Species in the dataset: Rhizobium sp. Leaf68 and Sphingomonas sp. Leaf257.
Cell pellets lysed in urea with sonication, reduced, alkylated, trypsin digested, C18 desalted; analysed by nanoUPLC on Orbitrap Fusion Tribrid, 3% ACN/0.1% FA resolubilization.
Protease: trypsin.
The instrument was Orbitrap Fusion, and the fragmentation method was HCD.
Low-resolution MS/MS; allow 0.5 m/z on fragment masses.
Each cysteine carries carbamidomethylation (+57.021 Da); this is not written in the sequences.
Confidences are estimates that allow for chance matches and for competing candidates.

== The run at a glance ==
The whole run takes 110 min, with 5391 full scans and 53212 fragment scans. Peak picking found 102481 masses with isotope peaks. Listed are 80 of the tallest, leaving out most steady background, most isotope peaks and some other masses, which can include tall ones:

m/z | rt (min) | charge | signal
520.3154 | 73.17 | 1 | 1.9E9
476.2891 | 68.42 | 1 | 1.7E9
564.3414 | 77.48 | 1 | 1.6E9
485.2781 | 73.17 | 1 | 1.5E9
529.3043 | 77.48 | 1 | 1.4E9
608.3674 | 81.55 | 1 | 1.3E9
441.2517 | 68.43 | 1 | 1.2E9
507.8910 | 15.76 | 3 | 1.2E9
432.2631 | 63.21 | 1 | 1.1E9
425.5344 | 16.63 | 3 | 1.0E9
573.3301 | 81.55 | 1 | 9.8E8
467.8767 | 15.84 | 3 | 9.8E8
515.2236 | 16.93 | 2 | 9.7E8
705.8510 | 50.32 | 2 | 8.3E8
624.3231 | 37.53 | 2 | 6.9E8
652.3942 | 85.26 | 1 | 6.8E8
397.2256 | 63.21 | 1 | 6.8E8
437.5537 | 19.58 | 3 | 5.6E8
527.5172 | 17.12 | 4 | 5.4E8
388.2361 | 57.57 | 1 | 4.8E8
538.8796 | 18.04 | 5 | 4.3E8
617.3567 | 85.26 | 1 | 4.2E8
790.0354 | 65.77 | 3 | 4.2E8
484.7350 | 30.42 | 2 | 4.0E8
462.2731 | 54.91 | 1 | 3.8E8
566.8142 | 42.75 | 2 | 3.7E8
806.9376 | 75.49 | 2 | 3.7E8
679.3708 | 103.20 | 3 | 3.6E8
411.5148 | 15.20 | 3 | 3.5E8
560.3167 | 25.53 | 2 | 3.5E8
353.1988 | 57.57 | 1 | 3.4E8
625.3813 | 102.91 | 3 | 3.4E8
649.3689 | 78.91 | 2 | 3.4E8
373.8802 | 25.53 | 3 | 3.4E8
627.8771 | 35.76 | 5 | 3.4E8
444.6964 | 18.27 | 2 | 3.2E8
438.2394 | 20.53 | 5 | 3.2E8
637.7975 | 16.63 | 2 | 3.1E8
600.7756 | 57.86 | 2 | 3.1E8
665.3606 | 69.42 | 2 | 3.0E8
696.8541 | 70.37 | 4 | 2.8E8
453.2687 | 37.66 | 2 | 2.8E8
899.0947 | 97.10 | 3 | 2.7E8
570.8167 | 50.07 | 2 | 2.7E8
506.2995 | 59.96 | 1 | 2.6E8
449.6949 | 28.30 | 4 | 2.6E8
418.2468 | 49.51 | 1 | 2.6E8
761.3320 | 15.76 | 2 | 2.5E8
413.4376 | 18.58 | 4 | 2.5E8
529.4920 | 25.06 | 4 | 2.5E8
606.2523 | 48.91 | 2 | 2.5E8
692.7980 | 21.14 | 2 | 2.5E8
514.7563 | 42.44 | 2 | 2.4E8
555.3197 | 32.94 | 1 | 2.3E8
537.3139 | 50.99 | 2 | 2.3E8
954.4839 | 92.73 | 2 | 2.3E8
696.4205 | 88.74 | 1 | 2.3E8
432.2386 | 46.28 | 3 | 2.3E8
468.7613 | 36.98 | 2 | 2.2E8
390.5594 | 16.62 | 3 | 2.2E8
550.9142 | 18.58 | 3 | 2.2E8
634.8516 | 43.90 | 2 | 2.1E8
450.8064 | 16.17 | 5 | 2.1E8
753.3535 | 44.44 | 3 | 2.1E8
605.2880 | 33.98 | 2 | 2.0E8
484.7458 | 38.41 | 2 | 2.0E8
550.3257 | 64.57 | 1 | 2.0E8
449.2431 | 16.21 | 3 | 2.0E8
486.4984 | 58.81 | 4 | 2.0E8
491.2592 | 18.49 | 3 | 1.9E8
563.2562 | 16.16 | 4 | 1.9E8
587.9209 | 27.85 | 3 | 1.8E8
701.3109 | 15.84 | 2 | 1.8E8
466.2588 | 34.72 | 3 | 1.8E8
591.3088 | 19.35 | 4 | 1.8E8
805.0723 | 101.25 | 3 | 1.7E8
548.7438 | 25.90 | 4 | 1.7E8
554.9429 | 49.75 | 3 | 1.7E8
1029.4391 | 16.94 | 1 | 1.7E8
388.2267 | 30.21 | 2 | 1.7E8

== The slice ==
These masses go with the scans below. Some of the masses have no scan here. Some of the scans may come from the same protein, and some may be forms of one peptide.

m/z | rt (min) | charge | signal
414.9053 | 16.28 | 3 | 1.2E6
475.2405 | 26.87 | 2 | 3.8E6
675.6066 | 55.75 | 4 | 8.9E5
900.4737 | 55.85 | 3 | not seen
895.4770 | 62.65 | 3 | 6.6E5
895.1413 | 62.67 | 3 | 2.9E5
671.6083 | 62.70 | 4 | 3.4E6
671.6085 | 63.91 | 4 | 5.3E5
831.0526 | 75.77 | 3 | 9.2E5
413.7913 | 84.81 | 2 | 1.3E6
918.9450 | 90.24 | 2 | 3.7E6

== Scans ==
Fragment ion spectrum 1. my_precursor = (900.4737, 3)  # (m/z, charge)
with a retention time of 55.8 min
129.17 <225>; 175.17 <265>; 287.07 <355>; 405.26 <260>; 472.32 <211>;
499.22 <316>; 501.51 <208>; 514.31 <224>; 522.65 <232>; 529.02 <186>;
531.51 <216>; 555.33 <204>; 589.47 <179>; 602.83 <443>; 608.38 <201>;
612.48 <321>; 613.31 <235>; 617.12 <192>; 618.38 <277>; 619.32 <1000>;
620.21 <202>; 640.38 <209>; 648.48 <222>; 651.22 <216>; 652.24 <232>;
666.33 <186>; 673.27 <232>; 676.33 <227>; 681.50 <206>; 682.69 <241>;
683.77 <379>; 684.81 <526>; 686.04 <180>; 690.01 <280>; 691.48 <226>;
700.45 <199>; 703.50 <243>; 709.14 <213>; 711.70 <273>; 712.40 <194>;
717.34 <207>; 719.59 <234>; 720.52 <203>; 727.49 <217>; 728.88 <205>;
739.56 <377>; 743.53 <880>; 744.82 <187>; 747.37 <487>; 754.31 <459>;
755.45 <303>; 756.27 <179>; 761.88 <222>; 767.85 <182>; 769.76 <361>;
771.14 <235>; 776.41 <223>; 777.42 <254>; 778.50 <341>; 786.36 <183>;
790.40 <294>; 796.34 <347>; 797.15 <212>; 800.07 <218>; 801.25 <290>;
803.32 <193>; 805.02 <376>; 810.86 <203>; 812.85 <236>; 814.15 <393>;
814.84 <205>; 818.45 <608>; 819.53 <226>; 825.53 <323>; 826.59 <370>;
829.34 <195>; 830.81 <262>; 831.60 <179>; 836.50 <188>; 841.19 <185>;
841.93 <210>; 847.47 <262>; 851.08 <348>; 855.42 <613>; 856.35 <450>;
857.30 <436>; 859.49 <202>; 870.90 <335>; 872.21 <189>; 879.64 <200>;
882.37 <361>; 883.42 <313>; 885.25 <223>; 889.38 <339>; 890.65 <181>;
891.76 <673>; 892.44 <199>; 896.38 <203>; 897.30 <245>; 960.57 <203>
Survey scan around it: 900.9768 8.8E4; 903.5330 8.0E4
Identified fragments: y1 +R = 175.17; y5 = 619.32; y6 +Q = 747.37; y7 +A = 818.45; y8 +A = 889.38; y9 +A = 960.57; b5 = 499.22; b6 +L = 612.48; b15 2+ = 728.88; b16 2+ +V = 778.50; b17 2+ +A = 814.15; b18 2+ +L = 870.90; y5 isotope = 620.21; y7 isotope = 819.53
Likeliest peptide: KVEAALAAGDKETATVALAAAQPEM[Oxidation]AR, 0.99
From: Small ribosomal subunit protein bS20 (rpsT, A0A147J929, Sphingomonas sanguinis)

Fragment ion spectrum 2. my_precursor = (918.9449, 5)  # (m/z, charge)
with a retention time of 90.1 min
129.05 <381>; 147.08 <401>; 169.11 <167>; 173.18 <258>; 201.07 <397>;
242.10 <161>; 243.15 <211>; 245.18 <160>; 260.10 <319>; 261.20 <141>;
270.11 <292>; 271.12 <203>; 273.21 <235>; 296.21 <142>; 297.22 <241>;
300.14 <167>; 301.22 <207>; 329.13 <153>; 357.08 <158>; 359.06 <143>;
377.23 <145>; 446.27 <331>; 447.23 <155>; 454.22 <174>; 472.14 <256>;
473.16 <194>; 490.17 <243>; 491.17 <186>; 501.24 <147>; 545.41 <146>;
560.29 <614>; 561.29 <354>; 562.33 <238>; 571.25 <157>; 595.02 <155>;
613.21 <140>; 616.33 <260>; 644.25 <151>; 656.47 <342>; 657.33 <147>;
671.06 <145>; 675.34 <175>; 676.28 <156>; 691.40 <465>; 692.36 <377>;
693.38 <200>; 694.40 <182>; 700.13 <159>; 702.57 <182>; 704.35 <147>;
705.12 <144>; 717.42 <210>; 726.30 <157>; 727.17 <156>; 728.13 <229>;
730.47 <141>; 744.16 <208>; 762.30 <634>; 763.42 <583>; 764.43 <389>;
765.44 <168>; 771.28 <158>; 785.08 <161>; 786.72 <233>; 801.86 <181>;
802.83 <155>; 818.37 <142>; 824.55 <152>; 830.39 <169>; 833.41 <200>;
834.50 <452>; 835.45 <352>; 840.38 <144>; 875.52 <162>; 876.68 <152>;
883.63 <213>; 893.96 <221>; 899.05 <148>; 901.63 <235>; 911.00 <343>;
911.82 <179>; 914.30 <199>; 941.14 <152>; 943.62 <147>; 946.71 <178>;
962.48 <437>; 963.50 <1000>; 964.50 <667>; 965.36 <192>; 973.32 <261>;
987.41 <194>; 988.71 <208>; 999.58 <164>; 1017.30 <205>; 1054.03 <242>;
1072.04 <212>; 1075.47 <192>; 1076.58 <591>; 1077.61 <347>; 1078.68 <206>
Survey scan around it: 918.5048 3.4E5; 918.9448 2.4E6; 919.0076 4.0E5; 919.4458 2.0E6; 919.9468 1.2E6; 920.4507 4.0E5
Identified fragments: no ion series assigned
Likeliest peptide: no confident match

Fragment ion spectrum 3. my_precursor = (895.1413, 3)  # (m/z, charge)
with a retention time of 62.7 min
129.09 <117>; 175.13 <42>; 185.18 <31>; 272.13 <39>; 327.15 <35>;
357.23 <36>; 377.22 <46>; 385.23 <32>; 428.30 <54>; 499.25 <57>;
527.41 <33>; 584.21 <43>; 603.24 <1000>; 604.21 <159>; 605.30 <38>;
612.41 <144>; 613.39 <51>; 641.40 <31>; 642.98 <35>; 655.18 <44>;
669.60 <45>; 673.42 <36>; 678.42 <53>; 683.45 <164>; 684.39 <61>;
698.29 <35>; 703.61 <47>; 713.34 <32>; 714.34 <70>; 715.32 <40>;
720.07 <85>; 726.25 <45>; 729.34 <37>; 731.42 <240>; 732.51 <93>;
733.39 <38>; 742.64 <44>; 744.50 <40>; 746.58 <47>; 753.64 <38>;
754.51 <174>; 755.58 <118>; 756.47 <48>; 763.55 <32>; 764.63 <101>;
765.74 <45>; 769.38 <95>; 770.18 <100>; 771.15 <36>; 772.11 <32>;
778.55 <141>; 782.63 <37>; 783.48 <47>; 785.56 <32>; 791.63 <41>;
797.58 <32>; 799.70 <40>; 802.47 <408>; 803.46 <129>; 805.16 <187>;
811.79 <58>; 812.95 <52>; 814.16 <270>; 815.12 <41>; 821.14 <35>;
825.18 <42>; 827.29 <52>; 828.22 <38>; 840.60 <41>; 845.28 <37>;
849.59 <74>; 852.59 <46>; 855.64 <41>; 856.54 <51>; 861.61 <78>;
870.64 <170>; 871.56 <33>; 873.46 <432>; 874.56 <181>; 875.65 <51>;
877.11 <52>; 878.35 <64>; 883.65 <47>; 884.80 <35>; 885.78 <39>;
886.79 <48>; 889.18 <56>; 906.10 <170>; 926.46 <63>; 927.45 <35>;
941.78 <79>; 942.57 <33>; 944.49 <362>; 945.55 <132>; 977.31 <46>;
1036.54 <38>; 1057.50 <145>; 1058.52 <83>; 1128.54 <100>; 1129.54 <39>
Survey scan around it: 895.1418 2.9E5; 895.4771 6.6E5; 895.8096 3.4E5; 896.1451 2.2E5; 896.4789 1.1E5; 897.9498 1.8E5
Relative to scan 1, the neutral mass is about 16.00 Da lighter. The peaks in common include scan 1's b5, b6, b16 2+, b17 2+ and y1. Shifted by that mass: that scan's y5 to 603.24, y6 to 731.42, y7 to 802.47, y8 to 873.46, y9 to 944.49.
Identified fragments: y1 +R = 175.13; y3 +MA = 377.22; y5 +PE = 603.24; y6 +Q = 731.42; y7 +A = 802.47; y8 +A = 873.46; y9 +A = 944.49; y10 +L = 1057.50; b3 +KVE = 357.23; b4 +A = 428.30; b5 +A = 499.25; b6 +L = 612.41; b7 +A = 683.45; b8 +A = 754.51; b13 2+ = 642.98; b14 2+ +A = 678.42; b16 2+ +TV = 778.55; b17 2+ +A = 814.16; b19 2+ +LA = 906.10; y6-H2O = 713.34; y6-NH3 = 714.34; b15-H2O 2+ = 720.07; b17-H2O 2+ = 805.16; b18 2+ or y17-H2O 2+ = 870.64; y11 or y23 2+ = 1128.54; y5 isotope = 604.21; b6 isotope = 613.39; b7 isotope = 684.39; y6-NH3 isotope = 715.32; y6 isotope = 732.51; y7 isotope = 803.46; y8 isotope = 874.56; y9 isotope = 945.55; y10 isotope = 1058.52
Likeliest peptide: KVEAALAAGDKETATVALAAAQPEMAR, 0.99
From: Small ribosomal subunit protein bS20 (rpsT, A0A147J929, Sphingomonas sanguinis)

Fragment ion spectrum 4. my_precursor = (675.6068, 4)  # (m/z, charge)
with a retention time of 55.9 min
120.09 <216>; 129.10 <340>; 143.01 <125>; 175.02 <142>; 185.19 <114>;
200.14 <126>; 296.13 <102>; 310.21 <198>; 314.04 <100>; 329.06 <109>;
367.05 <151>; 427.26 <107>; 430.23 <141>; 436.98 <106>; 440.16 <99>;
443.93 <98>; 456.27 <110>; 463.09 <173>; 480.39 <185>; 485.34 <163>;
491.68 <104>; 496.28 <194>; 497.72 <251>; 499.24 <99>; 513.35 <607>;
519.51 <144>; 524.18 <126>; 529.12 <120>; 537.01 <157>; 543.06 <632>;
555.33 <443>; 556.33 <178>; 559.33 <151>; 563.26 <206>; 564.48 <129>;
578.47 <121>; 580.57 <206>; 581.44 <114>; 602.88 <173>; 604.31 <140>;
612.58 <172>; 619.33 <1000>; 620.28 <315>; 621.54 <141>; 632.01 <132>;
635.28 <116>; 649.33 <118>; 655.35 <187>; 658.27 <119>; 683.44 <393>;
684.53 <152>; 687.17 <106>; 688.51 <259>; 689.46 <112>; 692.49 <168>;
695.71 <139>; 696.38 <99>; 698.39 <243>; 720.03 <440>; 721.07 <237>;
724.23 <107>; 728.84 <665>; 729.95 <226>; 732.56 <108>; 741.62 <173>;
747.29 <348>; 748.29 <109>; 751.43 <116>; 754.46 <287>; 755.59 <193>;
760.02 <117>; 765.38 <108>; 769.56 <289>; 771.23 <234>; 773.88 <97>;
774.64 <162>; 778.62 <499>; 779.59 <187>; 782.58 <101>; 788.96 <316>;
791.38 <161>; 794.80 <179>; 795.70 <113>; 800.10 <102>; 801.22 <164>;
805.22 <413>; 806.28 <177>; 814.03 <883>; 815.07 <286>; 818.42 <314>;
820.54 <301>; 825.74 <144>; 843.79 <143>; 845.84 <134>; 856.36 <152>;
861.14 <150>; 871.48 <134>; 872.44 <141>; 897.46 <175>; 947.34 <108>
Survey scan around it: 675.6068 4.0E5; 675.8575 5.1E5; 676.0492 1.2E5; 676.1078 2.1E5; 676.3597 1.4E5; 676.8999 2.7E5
Same neutral mass as scan 1, at another charge and at about the same time. Recurring here: scan 1's b5, b15 2+, b16 2+, b17 2+, y5, y6 and y7.
Identified fragments: y5 = 619.33; y6 +Q = 747.29; y7 +A = 818.42; b5 = 499.24; b7 +LA = 683.44; b8 +A = 754.46; b15 2+ = 728.84; b16 2+ +V = 778.62; b17 2+ +A = 814.03; b17 3+ = 543.06; y8-H2O = 871.48; y8-NH3 = 872.44; b15-H2O 2+ = 720.03; y5 isotope = 620.28; b7 isotope = 684.53; y6 isotope = 748.29
Likeliest peptide: KVEAALAAGDKETATVALAAAQPEM[Oxidation]AR, 0.99
From: Small ribosomal subunit protein bS20 (rpsT, A0A147J929, Sphingomonas sanguinis)

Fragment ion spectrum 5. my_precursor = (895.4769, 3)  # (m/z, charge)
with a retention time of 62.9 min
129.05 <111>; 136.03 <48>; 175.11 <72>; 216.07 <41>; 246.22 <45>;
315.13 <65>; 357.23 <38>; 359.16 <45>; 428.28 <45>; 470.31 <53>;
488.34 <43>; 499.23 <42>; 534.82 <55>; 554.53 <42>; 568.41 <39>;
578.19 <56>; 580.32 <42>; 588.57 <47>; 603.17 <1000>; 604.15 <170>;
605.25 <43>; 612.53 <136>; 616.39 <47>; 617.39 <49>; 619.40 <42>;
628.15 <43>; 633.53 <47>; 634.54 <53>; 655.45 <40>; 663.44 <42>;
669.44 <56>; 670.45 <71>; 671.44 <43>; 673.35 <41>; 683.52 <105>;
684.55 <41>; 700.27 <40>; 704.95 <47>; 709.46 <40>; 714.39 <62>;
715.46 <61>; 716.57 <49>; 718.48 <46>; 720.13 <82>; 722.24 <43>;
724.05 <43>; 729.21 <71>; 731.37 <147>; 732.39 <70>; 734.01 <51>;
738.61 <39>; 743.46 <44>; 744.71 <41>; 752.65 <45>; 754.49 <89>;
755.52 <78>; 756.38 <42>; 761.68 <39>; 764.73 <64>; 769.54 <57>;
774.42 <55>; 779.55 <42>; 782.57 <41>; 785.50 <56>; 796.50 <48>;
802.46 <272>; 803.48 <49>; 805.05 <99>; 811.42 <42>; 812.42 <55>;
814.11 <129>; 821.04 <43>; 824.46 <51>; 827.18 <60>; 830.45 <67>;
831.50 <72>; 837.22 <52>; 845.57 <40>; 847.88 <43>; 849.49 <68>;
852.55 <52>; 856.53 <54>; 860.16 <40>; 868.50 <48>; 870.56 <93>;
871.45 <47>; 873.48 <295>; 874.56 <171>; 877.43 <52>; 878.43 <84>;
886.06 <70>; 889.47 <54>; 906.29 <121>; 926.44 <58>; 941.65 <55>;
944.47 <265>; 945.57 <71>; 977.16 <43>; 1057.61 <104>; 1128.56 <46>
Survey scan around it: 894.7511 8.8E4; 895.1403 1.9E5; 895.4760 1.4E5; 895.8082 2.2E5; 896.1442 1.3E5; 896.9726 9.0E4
Identified fragments: y1 +R = 175.11; y2 +A = 246.22; y5 +PEM = 603.17; y6 +Q = 731.37; y7 +A = 802.46; y8 +A = 873.48; y9 +A = 944.47; y10 +L = 1057.61; b3 +KVE = 357.23; b4 +A = 428.28; b5 +A = 499.23; b6 +L = 612.53; b7 +A = 683.52; b8 +A = 754.49; b9 +G = 811.42; b17 2+ = 814.11; b19 2+ +LA = 906.29; y6-NH3 = 714.39; b15-H2O 2+ = 720.13; b17-H2O 2+ = 805.05; b18 2+ or y17-H2O 2+ = 870.56; y5 isotope = 604.15; b7 isotope = 684.55; y6 isotope = 732.39; y7 isotope = 803.48; y8 isotope = 874.56; y9 isotope = 945.57
Likeliest peptide: KVEAALAAGDKETATVALAAAQPEMAR picked at isotope +1, 0.99
From: Small ribosomal subunit protein bS20 (rpsT, A0A147J929, Sphingomonas sanguinis)

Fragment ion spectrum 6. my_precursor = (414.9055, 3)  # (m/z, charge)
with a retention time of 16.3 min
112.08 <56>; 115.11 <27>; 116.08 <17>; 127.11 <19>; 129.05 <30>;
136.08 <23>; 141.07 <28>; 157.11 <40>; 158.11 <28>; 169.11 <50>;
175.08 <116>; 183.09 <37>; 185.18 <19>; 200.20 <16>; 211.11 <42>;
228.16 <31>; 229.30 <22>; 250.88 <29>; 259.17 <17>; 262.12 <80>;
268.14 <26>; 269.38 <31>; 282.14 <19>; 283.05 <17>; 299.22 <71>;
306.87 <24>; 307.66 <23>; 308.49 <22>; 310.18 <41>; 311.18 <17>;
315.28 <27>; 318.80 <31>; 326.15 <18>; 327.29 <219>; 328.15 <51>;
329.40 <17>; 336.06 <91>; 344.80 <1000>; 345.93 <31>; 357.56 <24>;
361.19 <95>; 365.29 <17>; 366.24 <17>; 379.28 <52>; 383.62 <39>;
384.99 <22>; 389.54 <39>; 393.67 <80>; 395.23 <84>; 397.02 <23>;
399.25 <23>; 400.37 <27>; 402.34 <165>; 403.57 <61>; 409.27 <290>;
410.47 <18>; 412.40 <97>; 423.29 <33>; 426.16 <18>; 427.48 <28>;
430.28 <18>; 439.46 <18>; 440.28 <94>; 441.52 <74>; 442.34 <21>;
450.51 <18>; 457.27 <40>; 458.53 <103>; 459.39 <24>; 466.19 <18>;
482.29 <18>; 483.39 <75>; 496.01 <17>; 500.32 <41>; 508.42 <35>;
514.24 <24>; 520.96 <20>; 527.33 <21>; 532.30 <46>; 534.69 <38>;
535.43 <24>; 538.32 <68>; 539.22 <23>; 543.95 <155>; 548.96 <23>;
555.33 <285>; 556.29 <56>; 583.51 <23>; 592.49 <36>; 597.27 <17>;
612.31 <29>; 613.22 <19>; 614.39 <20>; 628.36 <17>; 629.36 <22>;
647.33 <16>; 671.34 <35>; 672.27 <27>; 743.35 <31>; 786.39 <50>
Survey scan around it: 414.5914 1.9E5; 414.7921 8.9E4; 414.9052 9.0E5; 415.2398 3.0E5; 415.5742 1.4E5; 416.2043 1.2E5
Identified fragments: y1 +R = 175.08; y2 +S = 262.12; y3 +V = 361.19; y6 2+ +GNR = 344.80; y7 2+ +N[Deamidated] = 402.34; y8 2+ +I = 458.53; y10 2+ +AV = 543.95; b2 +RA = 228.16; b3 +V = 327.29; b4 +I = 440.28; b5 +N[Deamidated] = 555.33; b6 +G = 612.31; b3-NH3 = 310.18; b4-NH3 = 423.29; a1 = 129.05; a3 = 299.22; p-H2O 3+ = 409.27; b5 isotope = 556.29
Likeliest peptide: RAVIN[Deamidated]GNRVSR, 0.99
From: Small ribosomal subunit protein bS20 (rpsT, A0A147J929, Sphingomonas sanguinis)

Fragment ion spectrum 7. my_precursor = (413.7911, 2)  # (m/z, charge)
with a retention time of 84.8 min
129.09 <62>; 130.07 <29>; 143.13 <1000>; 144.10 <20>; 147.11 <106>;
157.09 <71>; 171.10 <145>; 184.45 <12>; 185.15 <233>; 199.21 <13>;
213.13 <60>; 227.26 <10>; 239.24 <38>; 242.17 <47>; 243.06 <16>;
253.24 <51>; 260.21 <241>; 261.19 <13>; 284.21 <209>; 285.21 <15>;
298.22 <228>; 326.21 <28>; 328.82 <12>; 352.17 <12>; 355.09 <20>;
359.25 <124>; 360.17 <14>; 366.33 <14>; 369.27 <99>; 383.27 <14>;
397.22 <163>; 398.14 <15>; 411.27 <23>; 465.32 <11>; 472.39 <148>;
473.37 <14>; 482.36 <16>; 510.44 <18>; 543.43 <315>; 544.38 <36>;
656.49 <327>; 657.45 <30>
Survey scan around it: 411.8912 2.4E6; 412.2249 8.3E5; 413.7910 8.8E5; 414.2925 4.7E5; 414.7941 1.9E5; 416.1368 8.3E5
Identified fragments: y1 +K = 147.11; y2 +L = 260.21; y3 +V = 359.25; y4 +L = 472.39; y5 +A = 543.43; y6 +I = 656.49; b2 +GI = 171.10; b3 +I = 284.21; y1-H2O = 129.09; y2-H2O = 242.17; a2 = 143.13; y3 isotope = 360.17; y4 isotope = 473.37; y5 isotope = 544.38; y6 isotope = 657.45
Likeliest peptide: GIIALVLK, 0.99
From: Fe-S metabolism protein SufE (SB4_15725, A0A147IMI4, Sphingomonas sanguinis)

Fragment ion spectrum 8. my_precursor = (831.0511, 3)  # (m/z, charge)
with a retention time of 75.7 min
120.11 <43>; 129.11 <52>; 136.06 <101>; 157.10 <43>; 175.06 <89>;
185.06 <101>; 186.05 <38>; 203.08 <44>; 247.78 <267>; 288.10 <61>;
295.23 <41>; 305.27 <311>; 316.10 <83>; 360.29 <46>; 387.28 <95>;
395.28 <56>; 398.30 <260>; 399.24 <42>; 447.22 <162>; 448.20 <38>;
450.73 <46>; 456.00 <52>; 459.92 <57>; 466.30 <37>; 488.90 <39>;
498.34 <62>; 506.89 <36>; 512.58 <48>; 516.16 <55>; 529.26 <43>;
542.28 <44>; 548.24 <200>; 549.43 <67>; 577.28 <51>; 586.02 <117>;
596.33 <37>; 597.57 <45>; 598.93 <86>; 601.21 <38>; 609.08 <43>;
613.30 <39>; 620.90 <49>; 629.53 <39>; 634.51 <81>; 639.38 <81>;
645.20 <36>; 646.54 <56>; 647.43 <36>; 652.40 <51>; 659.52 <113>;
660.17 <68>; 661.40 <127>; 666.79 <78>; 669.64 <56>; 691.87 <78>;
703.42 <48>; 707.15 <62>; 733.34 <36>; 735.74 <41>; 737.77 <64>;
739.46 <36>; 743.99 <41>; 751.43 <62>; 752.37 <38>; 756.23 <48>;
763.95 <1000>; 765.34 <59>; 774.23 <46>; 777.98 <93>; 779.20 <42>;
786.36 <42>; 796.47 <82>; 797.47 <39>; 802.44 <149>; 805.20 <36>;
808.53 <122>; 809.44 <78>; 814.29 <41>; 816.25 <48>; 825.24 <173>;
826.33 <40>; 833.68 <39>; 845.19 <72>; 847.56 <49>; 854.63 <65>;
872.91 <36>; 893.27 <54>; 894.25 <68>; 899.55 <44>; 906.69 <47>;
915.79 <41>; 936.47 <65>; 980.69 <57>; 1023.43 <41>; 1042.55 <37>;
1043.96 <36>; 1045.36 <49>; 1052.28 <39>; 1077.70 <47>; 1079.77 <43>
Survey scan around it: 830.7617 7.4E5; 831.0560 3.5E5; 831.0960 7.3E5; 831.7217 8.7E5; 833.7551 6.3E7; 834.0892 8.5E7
Identified fragments: y1 +R = 175.06; y3 2+ +RY = 247.78; y4 2+ +D = 305.27; y6 2+ +AD = 398.30; y8 +LD = 1023.43; y9 2+ +F = 586.02; y12 2+ +EYE = 796.47; y15 3+ +IRD = 659.52; y18 3+ +LAE = 763.95; y19 3+ +D = 802.44; b2 +SD = 203.08; b3 +L = 316.10; b4 +A = 387.28; b5 +E = 516.16; b11 2+ = 661.40; b2-H2O = 185.06; a3 = 288.10; p-H2O 3+ = 825.24; F immonium = 120.11; Y immonium = 136.06
Likeliest peptide: SDLAEIRDEYEFLDADDRYR, 0.99
From: Fe-S metabolism protein SufE (SB4_15725, A0A147IMI4, Sphingomonas sanguinis)

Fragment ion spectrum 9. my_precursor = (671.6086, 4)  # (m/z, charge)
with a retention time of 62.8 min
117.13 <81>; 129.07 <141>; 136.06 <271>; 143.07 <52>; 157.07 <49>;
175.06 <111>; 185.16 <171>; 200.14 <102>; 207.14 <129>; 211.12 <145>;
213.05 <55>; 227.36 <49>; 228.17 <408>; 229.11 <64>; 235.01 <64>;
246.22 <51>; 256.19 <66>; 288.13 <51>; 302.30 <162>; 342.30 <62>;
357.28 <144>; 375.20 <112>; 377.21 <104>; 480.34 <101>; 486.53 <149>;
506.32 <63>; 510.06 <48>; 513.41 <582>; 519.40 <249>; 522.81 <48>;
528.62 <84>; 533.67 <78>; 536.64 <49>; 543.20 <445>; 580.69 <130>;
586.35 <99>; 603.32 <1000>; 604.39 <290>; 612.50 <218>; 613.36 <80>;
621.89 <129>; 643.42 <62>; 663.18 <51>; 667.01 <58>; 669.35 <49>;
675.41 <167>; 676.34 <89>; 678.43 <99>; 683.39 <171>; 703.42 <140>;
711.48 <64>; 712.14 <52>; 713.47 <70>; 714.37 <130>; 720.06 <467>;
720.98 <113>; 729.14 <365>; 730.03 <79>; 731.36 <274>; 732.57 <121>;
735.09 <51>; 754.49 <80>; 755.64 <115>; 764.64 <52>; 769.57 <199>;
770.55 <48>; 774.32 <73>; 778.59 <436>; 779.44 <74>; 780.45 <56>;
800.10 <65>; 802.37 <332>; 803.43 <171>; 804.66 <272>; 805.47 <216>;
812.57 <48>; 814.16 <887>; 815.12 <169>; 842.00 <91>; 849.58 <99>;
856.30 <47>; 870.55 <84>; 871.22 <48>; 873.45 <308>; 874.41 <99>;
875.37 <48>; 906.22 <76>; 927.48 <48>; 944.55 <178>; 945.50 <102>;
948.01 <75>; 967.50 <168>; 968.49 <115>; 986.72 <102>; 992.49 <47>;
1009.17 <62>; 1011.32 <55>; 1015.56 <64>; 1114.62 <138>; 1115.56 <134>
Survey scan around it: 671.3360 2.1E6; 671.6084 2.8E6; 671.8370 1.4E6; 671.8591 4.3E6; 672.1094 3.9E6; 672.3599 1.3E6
Same neutral mass as scan 3, at another charge and at about the same time. Recurring here: that scan's b19 2+, y1, y3, y5, y6, y7, y8 and y9.
Identified fragments: y1 +R = 175.06; y2 +A = 246.22; y3 +M = 377.21; y4 +E = 506.32; y5 +P = 603.32; y5 2+ = 302.30; y6 +Q = 731.36; y7 +A = 802.37; y8 +A = 873.45; y9 +A = 944.55; b2 +KV = 228.17; b3 +E = 357.28; b6 +AAL = 612.50; b7 +A = 683.39; b7 2+ = 342.30; b8 +A = 754.49; b14 2+ = 678.43; b15 2+ +T = 729.14; b16 2+ +V = 778.59; b17 2+ +A = 814.16; b17 3+ = 543.20; b19 2+ +LA = 906.22; y1-H2O = 157.07; y6-NH3 = 714.37; y9-NH3 = 927.48; b2-NH3 = 211.12; b15-H2O 2+ = 720.06; b16-H2O 2+ = 769.57; a2 = 200.14; b18 2+ or y17-H2O 2+ = 870.55; y5 isotope = 604.39; b6 isotope = 613.36; y7 isotope = 803.43; y8 isotope = 874.41; y9 isotope = 945.50
Likeliest peptide: KVEAALAAGDKETATVALAAAQPEMAR, 0.99
From: Small ribosomal subunit protein bS20 (rpsT, A0A147J929, Sphingomonas sanguinis)

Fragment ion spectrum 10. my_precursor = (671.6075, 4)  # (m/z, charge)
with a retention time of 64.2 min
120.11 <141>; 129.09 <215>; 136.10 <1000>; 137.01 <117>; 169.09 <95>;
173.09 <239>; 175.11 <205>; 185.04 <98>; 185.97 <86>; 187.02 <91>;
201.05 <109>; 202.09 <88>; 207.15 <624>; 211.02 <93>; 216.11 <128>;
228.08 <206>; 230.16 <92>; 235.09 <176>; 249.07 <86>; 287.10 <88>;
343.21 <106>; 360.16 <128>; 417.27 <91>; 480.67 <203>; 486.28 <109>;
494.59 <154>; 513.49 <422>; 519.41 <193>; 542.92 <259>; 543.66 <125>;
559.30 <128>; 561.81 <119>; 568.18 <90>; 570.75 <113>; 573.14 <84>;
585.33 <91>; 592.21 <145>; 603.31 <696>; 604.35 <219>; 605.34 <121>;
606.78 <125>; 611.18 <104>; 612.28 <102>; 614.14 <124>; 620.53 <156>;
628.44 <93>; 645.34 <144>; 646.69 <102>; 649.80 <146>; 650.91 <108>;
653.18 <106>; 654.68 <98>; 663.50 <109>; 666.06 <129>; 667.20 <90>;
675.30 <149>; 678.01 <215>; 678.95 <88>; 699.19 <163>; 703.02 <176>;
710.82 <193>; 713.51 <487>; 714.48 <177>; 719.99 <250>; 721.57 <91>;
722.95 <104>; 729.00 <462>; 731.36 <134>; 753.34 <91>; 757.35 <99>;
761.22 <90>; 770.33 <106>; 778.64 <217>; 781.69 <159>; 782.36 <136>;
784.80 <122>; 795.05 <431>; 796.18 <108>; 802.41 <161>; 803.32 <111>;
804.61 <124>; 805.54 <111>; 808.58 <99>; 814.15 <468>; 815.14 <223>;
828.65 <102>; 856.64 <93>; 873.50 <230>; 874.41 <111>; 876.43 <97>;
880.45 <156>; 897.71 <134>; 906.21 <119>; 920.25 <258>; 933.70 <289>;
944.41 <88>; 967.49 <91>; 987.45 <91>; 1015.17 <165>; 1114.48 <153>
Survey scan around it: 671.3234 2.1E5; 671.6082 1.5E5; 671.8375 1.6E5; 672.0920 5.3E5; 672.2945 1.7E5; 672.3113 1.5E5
The same neutral mass as scan 3, at another charge, but 2 min later. Recurring here: scan 3's b17 2+, b19 2+, y1, y5, y6, y7, y8 and y9.
Identified fragments: y1 +R = 175.11; y5 = 603.31; y6 +Q = 731.36; y7 +A = 802.41; y8 +A = 873.50; y9 +A = 944.41; b15 2+ = 729.00; b16 2+ +V = 778.64; b17 2+ +A = 814.15; b19 2+ +LA = 906.21; b2 or y2-H2O = 228.08; y5 isotope = 604.35; y8 isotope = 874.41
Likeliest peptide: KVEAALAAGDKETATVALAAAQPEMAR, 0.99
From: Small ribosomal subunit protein bS20 (rpsT, A0A147J929, Sphingomonas sanguinis)

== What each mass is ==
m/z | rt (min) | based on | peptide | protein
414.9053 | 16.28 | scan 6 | RAVIN[Deamidated]GNRVSR | rpsT
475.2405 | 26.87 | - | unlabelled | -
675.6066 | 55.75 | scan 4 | KVEAALAAGDKETATVALAAAQPEM[Oxidation]AR | rpsT
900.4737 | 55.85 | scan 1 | KVEAALAAGDKETATVALAAAQPEM[Oxidation]AR | rpsT
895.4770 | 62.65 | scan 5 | KVEAALAAGDKETATVALAAAQPEMAR picked at isotope +1 | rpsT
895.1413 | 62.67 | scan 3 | KVEAALAAGDKETATVALAAAQPEMAR | rpsT
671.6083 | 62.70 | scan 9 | KVEAALAAGDKETATVALAAAQPEMAR | rpsT
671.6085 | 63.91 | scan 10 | KVEAALAAGDKETATVALAAAQPEMAR | rpsT
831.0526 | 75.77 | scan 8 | SDLAEIRDEYEFLDADDRYR | Fe-S metabolism protein SufE (A0A147IMI4)
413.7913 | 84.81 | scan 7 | GIIALVLK | Fe-S metabolism protein SufE (A0A147IMI4)
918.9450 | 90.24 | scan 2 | unlabelled | -

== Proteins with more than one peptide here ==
- Scans 1, 3, 4, 5, 6, 9 and 10: 2 peptides of Small ribosomal subunit protein bS20 (rpsT, A0A147J929, Sphingomonas sanguinis). These scans cover residues 17-27 and 34-60 of its 87 residues.
- Scans 7 and 8: 2 peptides of Fe-S metabolism protein SufE (SB4_15725, A0A147IMI4, Sphingomonas sanguinis). These scans cover residues 2-21 and 76-83 of its 133 residues.